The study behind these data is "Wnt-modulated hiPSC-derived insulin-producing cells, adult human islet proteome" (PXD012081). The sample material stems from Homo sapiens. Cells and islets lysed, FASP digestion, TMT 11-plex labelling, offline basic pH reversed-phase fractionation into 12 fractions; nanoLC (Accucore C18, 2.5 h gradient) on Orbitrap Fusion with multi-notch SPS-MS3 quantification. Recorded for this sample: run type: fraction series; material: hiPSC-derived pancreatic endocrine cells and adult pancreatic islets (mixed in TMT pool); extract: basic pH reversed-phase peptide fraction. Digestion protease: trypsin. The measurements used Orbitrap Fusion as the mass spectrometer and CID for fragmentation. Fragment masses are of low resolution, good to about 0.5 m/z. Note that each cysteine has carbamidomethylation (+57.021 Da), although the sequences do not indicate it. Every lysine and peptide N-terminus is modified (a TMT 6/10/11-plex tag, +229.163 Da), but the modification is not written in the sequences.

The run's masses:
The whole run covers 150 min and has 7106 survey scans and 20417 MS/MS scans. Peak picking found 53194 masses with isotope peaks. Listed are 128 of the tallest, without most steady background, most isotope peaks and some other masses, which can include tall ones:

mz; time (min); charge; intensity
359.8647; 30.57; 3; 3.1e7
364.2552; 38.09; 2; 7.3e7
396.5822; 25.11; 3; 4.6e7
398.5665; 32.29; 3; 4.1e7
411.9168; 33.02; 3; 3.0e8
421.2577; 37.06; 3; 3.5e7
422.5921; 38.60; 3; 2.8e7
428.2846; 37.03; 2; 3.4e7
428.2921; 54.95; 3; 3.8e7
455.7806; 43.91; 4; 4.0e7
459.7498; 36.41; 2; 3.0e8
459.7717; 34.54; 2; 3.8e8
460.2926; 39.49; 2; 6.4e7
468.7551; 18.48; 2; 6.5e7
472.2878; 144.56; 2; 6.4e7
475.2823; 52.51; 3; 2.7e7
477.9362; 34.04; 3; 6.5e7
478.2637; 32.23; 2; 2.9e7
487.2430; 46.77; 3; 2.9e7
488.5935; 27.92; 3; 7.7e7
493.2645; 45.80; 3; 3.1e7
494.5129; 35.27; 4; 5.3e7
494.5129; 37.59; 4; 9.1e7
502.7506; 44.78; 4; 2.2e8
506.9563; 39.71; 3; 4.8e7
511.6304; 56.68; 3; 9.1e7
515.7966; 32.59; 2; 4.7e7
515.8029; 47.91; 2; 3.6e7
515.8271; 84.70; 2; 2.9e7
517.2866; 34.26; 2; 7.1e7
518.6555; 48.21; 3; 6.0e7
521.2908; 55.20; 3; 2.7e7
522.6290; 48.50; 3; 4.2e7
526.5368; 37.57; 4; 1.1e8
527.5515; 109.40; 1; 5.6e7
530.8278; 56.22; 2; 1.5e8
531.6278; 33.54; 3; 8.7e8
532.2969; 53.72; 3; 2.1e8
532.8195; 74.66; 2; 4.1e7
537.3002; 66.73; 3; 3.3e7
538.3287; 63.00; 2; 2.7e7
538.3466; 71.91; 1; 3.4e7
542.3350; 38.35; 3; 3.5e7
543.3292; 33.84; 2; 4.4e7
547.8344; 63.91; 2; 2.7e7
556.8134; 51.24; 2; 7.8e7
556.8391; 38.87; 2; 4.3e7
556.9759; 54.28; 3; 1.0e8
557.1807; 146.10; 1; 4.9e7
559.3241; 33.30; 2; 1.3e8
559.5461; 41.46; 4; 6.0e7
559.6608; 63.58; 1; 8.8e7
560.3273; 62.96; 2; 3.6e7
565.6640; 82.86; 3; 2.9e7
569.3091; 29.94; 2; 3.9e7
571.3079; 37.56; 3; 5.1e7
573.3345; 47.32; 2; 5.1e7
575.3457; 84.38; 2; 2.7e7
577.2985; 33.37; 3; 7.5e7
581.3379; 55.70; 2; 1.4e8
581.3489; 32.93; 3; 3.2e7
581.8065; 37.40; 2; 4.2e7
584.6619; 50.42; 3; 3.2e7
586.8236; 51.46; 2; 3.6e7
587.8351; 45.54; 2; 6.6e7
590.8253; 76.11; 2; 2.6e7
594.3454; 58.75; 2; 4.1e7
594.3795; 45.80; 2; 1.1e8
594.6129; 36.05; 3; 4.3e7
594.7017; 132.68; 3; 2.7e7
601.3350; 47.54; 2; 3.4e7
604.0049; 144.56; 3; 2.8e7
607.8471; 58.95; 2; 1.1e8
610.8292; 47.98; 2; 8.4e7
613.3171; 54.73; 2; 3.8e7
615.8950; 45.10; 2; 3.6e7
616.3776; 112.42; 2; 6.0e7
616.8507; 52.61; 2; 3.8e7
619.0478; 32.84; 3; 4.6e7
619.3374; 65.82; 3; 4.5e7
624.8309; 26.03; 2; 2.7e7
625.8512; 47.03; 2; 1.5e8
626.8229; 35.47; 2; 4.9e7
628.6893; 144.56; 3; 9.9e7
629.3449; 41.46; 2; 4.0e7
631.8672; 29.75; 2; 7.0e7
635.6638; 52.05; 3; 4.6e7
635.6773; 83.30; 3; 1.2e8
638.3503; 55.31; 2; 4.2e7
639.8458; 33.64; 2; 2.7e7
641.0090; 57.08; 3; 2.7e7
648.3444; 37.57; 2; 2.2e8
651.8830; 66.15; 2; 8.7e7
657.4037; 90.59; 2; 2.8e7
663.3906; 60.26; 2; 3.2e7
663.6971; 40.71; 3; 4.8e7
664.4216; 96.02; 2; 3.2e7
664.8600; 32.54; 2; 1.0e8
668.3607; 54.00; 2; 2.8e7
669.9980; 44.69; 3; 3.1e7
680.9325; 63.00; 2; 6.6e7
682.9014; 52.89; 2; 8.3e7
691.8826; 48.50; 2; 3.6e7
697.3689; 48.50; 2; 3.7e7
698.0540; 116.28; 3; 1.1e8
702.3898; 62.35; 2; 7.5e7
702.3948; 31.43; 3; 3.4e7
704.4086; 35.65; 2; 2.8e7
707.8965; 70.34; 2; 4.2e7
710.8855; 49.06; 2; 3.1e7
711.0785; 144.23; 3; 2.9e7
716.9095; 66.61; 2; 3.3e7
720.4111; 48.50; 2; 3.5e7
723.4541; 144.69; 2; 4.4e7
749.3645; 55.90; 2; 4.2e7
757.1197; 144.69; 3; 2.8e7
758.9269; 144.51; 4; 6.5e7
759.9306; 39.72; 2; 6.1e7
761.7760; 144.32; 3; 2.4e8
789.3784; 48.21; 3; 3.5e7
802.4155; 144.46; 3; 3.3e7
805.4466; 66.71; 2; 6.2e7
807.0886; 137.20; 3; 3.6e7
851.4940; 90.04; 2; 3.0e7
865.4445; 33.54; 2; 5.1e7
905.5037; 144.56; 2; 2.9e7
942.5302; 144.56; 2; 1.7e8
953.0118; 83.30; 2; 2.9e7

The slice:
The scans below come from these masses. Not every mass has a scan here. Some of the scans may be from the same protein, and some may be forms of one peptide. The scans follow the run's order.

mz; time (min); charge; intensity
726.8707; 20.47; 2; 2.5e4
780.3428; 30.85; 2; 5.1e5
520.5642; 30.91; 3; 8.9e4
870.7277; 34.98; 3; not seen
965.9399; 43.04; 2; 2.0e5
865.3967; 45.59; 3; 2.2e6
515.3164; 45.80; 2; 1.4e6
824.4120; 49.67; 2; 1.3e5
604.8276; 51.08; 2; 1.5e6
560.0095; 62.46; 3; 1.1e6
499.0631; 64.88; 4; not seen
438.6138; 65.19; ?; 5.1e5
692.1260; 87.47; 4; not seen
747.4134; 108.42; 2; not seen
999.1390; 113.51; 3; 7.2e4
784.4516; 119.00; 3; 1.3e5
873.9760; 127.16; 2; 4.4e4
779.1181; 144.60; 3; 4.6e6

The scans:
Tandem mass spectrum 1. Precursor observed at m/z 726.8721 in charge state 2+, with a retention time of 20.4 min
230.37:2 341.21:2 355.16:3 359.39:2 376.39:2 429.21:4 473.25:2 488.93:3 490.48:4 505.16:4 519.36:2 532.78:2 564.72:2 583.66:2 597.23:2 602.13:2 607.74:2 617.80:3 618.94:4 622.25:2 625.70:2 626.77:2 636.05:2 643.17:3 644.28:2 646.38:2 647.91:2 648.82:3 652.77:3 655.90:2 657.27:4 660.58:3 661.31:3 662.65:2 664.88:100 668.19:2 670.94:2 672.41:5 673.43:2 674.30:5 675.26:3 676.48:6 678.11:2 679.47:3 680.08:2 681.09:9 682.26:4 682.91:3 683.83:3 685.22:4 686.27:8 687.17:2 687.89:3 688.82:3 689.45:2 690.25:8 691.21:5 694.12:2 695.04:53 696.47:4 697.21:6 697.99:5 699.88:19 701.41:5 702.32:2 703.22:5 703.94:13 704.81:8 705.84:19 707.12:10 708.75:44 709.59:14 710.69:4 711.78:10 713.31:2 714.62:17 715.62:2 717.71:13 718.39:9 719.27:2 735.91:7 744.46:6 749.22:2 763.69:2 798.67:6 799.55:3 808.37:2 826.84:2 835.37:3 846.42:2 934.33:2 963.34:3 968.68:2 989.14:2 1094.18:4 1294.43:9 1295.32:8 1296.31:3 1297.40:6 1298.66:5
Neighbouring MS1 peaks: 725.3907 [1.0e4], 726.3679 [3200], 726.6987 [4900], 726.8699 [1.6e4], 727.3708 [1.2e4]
Call: ECGQMQNK - weak
Ion assignments: precursor-H2O++ (717.71), b4-H2O (686.27), y2 (490.48), b5 (835.37), b6 (963.34), y2-NH3 (473.25), y1 (376.39)

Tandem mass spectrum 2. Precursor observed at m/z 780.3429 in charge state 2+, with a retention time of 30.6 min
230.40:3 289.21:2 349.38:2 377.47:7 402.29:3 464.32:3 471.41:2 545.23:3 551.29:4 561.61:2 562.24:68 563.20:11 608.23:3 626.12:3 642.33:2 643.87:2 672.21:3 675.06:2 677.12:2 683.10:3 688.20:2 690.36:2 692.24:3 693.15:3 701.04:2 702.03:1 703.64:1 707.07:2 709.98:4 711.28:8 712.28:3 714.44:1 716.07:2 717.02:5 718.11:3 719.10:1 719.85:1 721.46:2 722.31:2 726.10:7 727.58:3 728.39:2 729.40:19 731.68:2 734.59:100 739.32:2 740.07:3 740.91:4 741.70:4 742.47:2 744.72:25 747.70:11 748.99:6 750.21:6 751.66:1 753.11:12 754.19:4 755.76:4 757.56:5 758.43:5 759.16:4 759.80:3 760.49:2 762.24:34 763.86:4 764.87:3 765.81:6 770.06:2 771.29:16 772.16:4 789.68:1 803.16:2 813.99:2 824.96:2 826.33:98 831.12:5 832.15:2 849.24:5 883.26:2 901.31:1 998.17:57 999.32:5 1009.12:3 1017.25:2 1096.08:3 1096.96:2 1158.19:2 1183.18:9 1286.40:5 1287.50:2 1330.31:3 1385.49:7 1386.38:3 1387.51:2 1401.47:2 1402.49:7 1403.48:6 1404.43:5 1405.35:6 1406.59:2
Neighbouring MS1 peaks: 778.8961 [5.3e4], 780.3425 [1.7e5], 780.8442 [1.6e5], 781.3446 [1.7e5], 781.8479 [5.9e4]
Call: FSSCN(+0.98)GDCGAVR - very strong
Ion assignments: y7 (734.59), b5 (826.33), y5 (562.24), b7 (998.17), precursor-H2O++ (771.29), y5 isotope (563.20), y11 (1183.18), b4 (711.28), b11 (1385.49), b10 (1286.40), b7 isotope (999.32), y8 (849.24), b3 (551.29), y5-NH3 (545.23), b4 isotope (712.28), b4-H2O (693.15), b2 (464.32), b11 isotope (1386.38), y4 (402.29), b10 isotope (1287.50)

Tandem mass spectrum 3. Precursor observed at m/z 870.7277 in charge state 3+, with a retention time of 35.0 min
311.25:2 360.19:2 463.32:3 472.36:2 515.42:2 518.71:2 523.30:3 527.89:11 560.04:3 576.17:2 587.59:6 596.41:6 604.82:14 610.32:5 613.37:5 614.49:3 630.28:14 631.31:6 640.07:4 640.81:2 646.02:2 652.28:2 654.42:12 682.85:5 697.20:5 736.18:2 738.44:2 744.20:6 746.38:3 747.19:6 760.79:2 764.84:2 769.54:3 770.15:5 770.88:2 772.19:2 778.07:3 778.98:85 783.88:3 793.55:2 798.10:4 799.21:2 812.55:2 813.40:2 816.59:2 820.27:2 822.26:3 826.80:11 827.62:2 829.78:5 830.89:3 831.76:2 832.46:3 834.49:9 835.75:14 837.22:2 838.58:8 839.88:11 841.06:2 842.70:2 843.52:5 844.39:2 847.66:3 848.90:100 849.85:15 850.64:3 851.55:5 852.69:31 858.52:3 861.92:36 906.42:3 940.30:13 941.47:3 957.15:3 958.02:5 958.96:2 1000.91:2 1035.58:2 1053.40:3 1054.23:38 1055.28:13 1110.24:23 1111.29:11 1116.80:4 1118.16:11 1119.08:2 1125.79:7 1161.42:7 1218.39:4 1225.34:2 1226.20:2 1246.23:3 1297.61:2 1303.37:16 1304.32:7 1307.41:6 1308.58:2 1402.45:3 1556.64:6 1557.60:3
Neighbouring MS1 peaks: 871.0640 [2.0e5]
Call: HEM(+15.99)TPVNPGVGQCCTSSYANR - very strong
Ion assignments: y14++ (778.98), b7 (1054.23), y11 (1303.37), y15++ (835.75), b9++ (604.82), b6 (940.30), b7 isotope (1055.28), b10++ (654.42), b7++ (527.89), y9 (1118.16), b13++ or y15-H2O++ (826.80), b19++ (1161.42), y11 isotope (1304.32), b18++ (1125.79), b10 (1307.41), b4 (744.20), y6 (697.20), b11++ (682.85), y7 (798.10), b20++ (1218.39), y10 (1246.23), b6 isotope (941.47), y12 (1402.45), y11++ (652.28), y9 isotope (1119.08), b10 isotope (1308.58), b16++ (1000.91), y7 isotope (799.21)

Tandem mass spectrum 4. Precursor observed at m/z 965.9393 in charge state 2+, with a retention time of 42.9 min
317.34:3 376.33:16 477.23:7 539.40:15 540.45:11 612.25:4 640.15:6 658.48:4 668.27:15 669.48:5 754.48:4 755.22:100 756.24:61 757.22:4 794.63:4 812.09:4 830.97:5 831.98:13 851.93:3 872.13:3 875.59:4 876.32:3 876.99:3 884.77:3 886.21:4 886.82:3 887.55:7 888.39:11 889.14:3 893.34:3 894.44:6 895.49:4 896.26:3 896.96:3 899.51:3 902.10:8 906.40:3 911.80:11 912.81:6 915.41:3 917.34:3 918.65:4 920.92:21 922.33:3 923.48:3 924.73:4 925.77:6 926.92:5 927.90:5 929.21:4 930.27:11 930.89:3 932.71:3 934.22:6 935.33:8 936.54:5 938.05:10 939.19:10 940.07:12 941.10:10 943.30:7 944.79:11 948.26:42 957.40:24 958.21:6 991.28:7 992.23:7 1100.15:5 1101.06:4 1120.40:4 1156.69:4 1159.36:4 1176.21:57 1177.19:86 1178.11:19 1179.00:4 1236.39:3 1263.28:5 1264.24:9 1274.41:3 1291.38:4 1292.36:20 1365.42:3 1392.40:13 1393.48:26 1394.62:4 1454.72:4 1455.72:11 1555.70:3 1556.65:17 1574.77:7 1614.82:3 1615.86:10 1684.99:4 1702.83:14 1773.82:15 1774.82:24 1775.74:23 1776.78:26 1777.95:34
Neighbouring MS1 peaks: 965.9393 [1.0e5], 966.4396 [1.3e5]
Call: SCYDGQCYEYK - very strong
Ion assignments: b4 (755.22), b4 isotope (756.24), y7 (1176.21), y1 (376.33), y3 (668.27), y2 (539.40), b9 (1392.40), b6 (940.07), b2 (477.23), y5 (991.28), b3 (640.15), b8 (1263.28), y7-NH3 (1159.36), y8 (1291.38), a3 (612.25), b10 (1555.70), y8-NH3 (1274.41), b6-H2O (922.33)

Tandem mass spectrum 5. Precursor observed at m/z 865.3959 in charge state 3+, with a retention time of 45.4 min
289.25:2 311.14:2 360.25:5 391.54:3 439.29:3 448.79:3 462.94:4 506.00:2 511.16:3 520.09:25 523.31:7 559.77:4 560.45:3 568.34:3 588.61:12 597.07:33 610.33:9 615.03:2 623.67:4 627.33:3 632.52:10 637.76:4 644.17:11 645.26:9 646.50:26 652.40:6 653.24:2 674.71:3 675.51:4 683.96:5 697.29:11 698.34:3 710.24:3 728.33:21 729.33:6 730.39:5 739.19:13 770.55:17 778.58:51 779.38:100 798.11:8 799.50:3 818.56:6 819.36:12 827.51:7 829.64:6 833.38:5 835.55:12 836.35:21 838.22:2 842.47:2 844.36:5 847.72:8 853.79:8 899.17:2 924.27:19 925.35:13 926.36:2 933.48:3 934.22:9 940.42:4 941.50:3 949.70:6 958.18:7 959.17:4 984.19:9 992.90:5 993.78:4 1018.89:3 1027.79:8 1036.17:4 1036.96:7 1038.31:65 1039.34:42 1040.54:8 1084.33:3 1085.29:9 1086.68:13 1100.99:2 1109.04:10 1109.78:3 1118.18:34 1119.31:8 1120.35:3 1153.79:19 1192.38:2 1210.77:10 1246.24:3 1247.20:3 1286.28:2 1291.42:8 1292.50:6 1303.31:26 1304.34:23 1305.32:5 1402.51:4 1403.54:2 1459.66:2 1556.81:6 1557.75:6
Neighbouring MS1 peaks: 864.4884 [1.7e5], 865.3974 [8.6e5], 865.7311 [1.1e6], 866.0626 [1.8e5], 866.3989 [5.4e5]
Against scan 3, this peptide measures about 16.00 Da lighter. The peaks in common include scan 3's y6, y7, y9, y10, y11, y12 and y14++. Moved by the same mass, divided by the ion's charge: scan 3's b4 to 728.33, b6 to 924.27, b7 to 1038.31, b7++ to 520.09, b9++ to 597.07.
Call: HEMTPVNPGVGQCCTSSYANR - very strong
Ion assignments: b7 (1038.31), y14++ (778.58), b7 isotope (1039.34), y9 (1118.18), b9++ (597.07), b10++ (646.50), y11 (1303.31), b7++ (520.09), y11 isotope (1304.34), y15++ (836.35), b4 (728.33), b6 (924.27), b19++ (1153.79), b6 isotope (925.35), b12++ (739.19), b13++ (819.36), y6 (697.29), b18-H2O++ (1109.04), b20++ (1210.77), y17++ (934.22), y5 (610.33), y7 (798.11), b10 (1291.42), y9 isotope (1119.31), y8 (958.18), b10 isotope (1292.50), b4 isotope (729.33), b16++ (992.90), y8 isotope (959.17), y12 (1402.51), y10++ (623.67), y10 (1246.24), b11++ (674.71), b4-H2O (710.24), y10 isotope (1247.20), y6 isotope (698.34), b9 (1192.38), y12 isotope (1403.54)

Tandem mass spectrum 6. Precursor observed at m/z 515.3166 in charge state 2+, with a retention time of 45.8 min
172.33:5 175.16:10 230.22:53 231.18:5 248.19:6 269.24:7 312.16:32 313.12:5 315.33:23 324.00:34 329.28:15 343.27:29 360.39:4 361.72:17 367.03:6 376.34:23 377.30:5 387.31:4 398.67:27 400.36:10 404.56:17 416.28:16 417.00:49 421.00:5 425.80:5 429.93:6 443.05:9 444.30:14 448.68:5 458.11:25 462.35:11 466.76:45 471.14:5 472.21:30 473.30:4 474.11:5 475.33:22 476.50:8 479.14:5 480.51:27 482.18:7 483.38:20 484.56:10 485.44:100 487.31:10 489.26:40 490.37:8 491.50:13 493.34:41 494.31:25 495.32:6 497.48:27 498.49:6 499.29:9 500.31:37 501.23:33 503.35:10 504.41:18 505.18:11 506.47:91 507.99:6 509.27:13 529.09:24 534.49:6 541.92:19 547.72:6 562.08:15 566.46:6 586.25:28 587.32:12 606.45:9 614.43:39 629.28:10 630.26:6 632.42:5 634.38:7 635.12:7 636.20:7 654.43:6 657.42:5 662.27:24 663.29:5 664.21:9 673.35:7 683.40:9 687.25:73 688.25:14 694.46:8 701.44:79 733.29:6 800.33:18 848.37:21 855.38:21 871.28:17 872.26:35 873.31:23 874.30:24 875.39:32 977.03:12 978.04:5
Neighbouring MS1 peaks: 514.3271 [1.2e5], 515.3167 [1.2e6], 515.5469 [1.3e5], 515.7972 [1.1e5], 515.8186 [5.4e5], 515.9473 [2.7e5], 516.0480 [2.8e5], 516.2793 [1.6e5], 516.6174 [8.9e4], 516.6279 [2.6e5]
Call: ITGLSPGR - very strong
Ion assignments: precursor-H2O++ (506.47), b5 (701.44), y7 (687.25), b4 (614.43), b1 (343.27), y6 (586.25), y5 (529.09), a1 (315.33), b7 (855.38), b3-H2O (483.38), y4 or a2 (416.28), y3 (329.28), b2 (444.30), y7 isotope (688.25), y6 isotope (587.32), y1 (175.16), b5-H2O (683.40)

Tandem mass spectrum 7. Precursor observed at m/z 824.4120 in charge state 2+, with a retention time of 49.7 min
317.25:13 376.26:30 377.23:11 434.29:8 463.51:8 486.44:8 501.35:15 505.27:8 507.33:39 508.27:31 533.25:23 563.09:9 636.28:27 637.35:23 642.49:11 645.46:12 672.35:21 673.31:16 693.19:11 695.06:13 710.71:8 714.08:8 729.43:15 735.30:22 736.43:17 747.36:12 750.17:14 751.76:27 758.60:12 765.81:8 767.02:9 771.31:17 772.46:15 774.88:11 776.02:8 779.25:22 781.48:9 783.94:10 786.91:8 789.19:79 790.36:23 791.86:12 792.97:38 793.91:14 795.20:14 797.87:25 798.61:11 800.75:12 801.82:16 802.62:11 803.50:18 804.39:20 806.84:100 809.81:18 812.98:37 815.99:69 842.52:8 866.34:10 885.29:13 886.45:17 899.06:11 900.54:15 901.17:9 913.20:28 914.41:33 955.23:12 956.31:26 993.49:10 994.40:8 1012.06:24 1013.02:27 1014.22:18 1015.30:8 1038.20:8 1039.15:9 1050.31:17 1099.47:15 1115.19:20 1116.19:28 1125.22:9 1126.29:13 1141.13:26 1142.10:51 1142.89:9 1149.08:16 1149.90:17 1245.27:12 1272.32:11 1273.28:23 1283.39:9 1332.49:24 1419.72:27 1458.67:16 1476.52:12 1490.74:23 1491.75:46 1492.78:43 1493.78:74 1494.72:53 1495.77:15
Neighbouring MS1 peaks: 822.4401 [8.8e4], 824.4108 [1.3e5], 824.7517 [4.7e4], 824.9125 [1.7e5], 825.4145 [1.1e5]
Call: SSECGYVEMK - strong
Ion assignments: y2 (507.33), y1 or a2 (376.26), b6 (913.20), y3 (636.28), b3 (533.25), y4 (735.30), b5 (750.17), b1 (317.25), y6 (955.23), b4 (693.19), b9 (1272.32), a3 (505.27)

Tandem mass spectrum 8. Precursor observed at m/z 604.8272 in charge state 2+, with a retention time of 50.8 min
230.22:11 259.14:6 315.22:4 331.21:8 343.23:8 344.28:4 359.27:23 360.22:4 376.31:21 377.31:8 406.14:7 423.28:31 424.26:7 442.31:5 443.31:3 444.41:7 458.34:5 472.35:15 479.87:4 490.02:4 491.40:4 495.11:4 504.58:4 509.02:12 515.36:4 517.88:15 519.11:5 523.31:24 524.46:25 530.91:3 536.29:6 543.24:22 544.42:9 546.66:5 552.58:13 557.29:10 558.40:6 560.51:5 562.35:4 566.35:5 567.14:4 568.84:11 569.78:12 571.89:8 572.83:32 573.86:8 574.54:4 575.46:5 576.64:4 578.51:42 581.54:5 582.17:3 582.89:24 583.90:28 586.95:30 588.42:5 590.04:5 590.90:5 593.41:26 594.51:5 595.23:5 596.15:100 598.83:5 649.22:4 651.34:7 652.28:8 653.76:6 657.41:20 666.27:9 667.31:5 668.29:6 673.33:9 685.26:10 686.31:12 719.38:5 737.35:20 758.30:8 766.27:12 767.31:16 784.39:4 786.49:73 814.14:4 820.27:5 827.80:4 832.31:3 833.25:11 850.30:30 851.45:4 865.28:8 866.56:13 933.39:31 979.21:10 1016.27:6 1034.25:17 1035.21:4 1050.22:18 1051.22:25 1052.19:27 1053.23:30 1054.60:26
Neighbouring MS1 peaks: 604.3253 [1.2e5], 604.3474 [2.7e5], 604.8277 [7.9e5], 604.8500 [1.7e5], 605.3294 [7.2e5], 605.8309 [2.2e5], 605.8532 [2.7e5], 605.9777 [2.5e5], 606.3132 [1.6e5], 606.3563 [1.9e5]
Call: ELANEFTR - very strong
Ion assignments: precursor-H2O++ (596.15), b5 (786.49), b6 (933.39), y3 (423.28), y7 (850.30), b1 (359.27), b3 (543.24), b4 (657.41), y6 (737.35), b2 (472.35), b3 isotope (544.42), y5 (666.27), a1 (331.21), y3 isotope (424.26), a2 (444.41), y2-NH3 (259.14), y5 isotope (667.31), y6-H2O (719.38), y7 isotope (851.45), a3 (515.36), b1 isotope (360.22)

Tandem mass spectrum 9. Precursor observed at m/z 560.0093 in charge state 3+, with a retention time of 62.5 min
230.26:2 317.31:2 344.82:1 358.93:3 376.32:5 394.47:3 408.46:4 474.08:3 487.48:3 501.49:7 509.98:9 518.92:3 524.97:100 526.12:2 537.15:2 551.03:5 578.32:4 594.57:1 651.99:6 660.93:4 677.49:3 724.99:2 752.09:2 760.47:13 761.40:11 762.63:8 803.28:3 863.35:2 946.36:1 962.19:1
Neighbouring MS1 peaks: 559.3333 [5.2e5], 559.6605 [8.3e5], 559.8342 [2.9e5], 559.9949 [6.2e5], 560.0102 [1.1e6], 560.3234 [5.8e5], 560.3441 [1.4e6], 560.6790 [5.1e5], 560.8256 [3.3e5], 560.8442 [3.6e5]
Call: EKVWVSDK - very strong
Ion assignments: b4++ (501.49), b5++ (551.03), y1 (376.32), y3 (578.32), b3++ (408.46), y4 (677.49), y5 (863.35)

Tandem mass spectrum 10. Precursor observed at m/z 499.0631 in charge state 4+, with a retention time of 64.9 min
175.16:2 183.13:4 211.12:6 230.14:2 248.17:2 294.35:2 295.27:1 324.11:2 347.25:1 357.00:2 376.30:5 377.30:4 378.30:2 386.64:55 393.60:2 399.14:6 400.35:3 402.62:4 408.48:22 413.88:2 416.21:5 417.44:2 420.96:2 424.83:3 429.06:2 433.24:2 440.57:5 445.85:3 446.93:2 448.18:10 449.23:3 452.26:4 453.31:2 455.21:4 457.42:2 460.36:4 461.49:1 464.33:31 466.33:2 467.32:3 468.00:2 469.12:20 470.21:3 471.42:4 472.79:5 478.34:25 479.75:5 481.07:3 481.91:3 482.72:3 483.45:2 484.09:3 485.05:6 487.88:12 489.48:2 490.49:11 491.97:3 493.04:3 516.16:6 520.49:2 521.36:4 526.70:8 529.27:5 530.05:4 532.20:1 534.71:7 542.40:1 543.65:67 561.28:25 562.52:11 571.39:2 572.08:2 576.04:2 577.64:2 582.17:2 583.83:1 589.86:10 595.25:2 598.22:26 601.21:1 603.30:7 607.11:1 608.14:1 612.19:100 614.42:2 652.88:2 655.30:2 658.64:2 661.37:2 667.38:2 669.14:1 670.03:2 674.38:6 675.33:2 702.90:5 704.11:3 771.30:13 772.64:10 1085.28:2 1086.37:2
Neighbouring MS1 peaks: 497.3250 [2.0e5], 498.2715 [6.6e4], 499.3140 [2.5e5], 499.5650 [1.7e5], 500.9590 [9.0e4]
Call: KLVGTQHPLLTTAR - very strong
Ion assignments: b7++ (612.19), b6++ (543.65), y7++ (386.64), y11++ (598.22), y5 (561.28), b9+++ (478.34), b7+++ (408.48), y7 (771.30), y4 (448.18), y6 (674.38), y4 isotope (449.23), y6 isotope (675.33)

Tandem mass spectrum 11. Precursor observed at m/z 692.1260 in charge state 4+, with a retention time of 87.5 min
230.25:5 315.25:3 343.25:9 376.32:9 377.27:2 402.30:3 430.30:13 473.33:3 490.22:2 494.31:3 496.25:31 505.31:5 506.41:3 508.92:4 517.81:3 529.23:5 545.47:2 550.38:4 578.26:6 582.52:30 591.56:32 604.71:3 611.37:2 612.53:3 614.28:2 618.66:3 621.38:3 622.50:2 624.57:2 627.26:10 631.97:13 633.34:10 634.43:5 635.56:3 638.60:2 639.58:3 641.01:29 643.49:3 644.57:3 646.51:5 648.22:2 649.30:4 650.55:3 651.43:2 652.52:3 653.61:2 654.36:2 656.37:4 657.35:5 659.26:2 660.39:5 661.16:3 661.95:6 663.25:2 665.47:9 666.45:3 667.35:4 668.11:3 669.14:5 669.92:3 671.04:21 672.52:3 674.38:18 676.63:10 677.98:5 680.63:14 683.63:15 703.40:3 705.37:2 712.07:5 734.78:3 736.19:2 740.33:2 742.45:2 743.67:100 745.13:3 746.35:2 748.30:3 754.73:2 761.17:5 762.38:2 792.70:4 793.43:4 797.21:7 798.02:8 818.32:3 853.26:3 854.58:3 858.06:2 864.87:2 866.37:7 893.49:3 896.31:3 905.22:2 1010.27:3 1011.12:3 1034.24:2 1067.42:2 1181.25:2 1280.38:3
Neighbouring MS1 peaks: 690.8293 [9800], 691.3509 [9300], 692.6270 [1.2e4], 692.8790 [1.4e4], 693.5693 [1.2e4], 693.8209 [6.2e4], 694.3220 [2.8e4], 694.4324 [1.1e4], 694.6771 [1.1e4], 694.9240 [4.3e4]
Call: DTSVEGSEM(+15.99)VPGKVELQEK - very strong
Ion assignments: y9++ (743.67), b9++ (591.56), y9+++ (496.25), b10++ (641.01), b11-H2O++ or b11-NH3++ (680.63), b10-H2O++ or b4 (631.97), y3 (633.34), y1 (376.32), b5 (761.17), y3 isotope (634.43), b6 (818.32), b10 (1280.38), b8 (1034.24), b7 (905.22), y1 isotope (377.27)

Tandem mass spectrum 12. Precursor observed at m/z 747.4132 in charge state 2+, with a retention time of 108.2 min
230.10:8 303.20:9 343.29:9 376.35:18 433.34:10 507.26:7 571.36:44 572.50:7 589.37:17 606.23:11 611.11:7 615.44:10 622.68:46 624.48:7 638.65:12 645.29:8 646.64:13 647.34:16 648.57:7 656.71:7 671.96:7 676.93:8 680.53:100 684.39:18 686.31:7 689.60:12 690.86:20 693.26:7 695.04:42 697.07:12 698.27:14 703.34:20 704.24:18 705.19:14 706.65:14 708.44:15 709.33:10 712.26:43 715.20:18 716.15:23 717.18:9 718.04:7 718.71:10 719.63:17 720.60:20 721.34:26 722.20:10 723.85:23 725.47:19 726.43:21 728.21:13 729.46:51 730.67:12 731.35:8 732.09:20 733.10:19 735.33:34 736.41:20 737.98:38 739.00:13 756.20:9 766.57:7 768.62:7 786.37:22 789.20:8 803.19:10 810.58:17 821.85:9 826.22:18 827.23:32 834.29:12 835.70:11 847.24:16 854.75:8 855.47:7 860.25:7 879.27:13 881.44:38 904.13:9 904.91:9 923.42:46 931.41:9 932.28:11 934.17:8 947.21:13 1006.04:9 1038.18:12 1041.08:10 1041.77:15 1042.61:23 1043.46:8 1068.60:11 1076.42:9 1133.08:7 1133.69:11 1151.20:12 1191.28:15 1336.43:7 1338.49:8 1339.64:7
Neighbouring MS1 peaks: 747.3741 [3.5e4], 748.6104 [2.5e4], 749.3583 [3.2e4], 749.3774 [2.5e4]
Call: LLDLYSAGEQR - strong
Ion assignments: y8 (923.42), b3 (571.36), precursor-H2O++ (737.98), b4 (684.39), y6 (647.34), b1 (343.29), y2 (303.20), b3 isotope (572.50)

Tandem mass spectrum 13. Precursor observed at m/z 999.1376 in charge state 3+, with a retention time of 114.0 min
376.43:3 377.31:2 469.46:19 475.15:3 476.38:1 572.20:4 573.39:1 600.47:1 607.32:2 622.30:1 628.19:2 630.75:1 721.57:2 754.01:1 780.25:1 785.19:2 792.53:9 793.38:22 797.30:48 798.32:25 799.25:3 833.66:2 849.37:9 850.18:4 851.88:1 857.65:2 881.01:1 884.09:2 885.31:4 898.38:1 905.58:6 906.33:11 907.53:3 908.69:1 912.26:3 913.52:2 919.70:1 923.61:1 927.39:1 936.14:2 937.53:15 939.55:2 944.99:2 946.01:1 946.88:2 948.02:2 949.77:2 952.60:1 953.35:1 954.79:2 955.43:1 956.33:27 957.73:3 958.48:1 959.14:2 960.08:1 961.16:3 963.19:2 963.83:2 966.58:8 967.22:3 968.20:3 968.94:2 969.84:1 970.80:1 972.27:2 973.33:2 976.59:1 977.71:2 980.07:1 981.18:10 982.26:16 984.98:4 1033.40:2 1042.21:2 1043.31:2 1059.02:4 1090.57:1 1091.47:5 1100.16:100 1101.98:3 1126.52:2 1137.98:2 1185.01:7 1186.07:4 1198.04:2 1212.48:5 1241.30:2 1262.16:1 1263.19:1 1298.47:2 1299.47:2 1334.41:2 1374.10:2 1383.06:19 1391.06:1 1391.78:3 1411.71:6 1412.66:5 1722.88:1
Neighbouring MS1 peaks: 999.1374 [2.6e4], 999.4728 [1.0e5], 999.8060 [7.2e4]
Call: NRQPPDSGPMCDLLWSDPQPQN(+0.98)GR - strong
Ion assignments: b17++ (1100.16), y7 (797.30), y7 isotope (798.32), b22++ (1383.06), b6++ (469.46), y9-NH3 (982.26), b6 (937.53), b14++ (906.33), b12++ (792.53), b13++ (849.37), y12 (1411.71), b19++ (1212.48), y12 isotope (1412.66), y5 (572.20), y8 (912.26), y4 (475.15), y11 (1298.47), y11 isotope (1299.47), y5 isotope (573.39)

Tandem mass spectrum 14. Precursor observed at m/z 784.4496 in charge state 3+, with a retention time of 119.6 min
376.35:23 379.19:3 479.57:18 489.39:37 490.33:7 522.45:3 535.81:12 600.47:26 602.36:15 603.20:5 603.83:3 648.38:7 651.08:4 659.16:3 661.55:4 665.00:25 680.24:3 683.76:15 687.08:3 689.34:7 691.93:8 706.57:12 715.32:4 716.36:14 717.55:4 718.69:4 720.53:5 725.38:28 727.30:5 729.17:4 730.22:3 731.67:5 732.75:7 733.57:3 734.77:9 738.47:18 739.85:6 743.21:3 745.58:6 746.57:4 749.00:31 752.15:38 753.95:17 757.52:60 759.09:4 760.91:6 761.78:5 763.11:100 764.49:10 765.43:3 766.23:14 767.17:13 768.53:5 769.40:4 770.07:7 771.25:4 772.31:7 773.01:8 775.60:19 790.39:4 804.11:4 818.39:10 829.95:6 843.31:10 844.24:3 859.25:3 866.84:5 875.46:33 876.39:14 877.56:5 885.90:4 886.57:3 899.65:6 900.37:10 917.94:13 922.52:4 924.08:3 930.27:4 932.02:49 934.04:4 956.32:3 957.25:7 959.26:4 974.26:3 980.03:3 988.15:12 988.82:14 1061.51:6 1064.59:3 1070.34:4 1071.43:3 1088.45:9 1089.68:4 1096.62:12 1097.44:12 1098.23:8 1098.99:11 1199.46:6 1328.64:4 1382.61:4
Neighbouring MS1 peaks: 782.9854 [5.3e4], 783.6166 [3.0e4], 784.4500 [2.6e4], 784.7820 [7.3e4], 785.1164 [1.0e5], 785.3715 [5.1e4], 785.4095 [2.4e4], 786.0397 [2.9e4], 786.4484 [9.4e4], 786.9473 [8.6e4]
Call: KAVAEIEEM(+15.99)CNILK - very strong
Ion assignments: b3 (757.52), b12++ (932.02), y2 (489.39), b11++ (875.46), b7++ (600.47), b8++ (665.00), y1 (376.35), b9++ (738.47), b5++ (479.57), y3 (602.36), y4 (716.36), b13++ (988.82), b6++ (535.81), b10++ (818.39), y2 isotope (490.33), y3 isotope (603.20), y4 isotope (717.55), b8 (1328.64)

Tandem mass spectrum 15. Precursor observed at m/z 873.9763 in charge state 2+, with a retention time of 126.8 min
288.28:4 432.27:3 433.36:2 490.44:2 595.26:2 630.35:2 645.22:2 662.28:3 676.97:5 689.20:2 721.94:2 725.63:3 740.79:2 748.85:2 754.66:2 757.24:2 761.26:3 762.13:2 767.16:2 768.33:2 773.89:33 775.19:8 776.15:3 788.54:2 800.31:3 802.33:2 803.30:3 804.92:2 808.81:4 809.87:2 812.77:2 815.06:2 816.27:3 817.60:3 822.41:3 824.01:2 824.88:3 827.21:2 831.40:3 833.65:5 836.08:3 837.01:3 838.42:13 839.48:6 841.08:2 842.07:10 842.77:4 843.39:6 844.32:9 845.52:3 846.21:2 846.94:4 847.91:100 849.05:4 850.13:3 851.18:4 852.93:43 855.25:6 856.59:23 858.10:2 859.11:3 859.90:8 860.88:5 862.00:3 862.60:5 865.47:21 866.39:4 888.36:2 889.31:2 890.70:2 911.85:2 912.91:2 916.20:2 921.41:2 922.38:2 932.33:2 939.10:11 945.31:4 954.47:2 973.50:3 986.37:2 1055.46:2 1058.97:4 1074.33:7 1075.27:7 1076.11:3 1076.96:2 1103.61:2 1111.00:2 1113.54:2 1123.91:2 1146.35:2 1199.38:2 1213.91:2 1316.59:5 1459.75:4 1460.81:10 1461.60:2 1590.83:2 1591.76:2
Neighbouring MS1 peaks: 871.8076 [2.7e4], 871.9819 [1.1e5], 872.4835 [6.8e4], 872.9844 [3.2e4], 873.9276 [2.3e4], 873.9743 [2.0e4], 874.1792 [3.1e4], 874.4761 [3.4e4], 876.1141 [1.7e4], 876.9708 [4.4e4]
Call: SDTELLGLSAQDLR - strong
Ion assignments: b5 (775.19), y2 (288.28), b12 (1459.75), b2 (432.27), b5 isotope (776.15), b4 (662.28), b6 (888.36)

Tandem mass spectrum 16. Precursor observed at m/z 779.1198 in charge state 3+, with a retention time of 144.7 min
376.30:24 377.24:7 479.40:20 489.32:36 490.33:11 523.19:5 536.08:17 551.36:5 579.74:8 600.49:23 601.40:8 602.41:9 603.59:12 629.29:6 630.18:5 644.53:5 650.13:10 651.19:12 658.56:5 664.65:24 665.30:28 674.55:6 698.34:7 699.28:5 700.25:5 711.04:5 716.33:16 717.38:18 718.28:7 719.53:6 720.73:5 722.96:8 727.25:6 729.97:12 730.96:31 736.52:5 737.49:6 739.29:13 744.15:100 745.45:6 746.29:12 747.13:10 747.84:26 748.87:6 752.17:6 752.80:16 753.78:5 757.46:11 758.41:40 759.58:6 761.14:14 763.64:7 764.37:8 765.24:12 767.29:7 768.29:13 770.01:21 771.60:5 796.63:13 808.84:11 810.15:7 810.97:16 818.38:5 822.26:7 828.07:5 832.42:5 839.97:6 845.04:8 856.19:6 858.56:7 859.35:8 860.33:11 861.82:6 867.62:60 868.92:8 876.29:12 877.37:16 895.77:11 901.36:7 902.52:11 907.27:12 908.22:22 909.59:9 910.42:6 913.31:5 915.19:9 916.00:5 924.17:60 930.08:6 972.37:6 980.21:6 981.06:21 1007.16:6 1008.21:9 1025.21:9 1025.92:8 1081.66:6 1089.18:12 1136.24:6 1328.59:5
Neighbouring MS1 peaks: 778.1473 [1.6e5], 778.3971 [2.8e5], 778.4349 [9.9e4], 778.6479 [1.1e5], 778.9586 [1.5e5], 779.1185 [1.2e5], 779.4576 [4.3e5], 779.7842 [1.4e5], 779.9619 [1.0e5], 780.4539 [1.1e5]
Compared with scan 14, the neutral mass is about 15.99 Da lighter. Recurring here: that scan's b5++, b6++, b7++, b8++, y1, y2, y3 and y4. Moved by the same mass, divided by the ion's charge: that scan's b11++ to 867.62, b12++ to 924.17.
Call: KAVAEIEEMCNILK - very strong
Ion assignments: b11++ (867.62), b12++ (924.17), y2 (489.32), b8++ (665.30), y1 (376.30), b7++ (600.49), b5++ (479.40), b6++ (536.08), y4 (716.33), y5 (876.29), b3 (757.46), y2 isotope (490.33), y3 (602.41), b12-H2O++ (915.19), y1 isotope (377.24), b2 (658.56)

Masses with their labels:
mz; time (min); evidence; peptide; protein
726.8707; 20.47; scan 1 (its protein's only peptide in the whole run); ECGQMQNK (uncertain); UBXN7, if the peptide is right (rests on one peptide)
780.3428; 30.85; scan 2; FSSCN(+0.98)GDCGAVR; THSD7A
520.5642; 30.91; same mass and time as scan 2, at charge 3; FSSCN(+0.98)GDCGAVR; THSD7A
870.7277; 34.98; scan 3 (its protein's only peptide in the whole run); HEM(+15.99)TPVNPGVGQCCTSSYANR; AFP (rests on one peptide)
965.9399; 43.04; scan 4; SCYDGQCYEYK; THSD7A
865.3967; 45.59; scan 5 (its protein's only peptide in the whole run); HEMTPVNPGVGQCCTSSYANR; AFP (rests on one peptide)
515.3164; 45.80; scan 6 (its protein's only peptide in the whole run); ITGLSPGR; SPNS1 (rests on one peptide)
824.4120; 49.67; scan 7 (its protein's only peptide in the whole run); SSECGYVEMK; MEGF10 (rests on one peptide)
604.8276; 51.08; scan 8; ELANEFTR; ERBB3
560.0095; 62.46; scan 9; EKVWVSDK; XPNPEP1
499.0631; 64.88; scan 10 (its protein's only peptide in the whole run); KLVGTQHPLLTTAR; PDSS2 (rests on one peptide)
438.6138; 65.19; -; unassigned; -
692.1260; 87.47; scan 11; DTSVEGSEM(+15.99)VPGKVELQEK; RCC1 (or a close relative)
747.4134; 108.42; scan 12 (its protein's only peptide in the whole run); LLDLYSAGEQR; MXRA8 (rests on one peptide)
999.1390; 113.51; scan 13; NRQPPDSGPMCDLLWSDPQPQN(+0.98)GR; PPP5C
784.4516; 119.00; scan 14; KAVAEIEEM(+15.99)CNILK; GATM
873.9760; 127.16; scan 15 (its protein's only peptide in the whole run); SDTELLGLSAQDLR; KDM5C (rests on one peptide)
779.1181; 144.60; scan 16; KAVAEIEEMCNILK; GATM

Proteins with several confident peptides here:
- Scans 2 and 4: 2 peptides of Thrombospondin type-1 domain-containing protein 7A (THSD7A, Q9UPZ6). These scans cover residues 915-926 and 1468-1478 of its 1657 residues.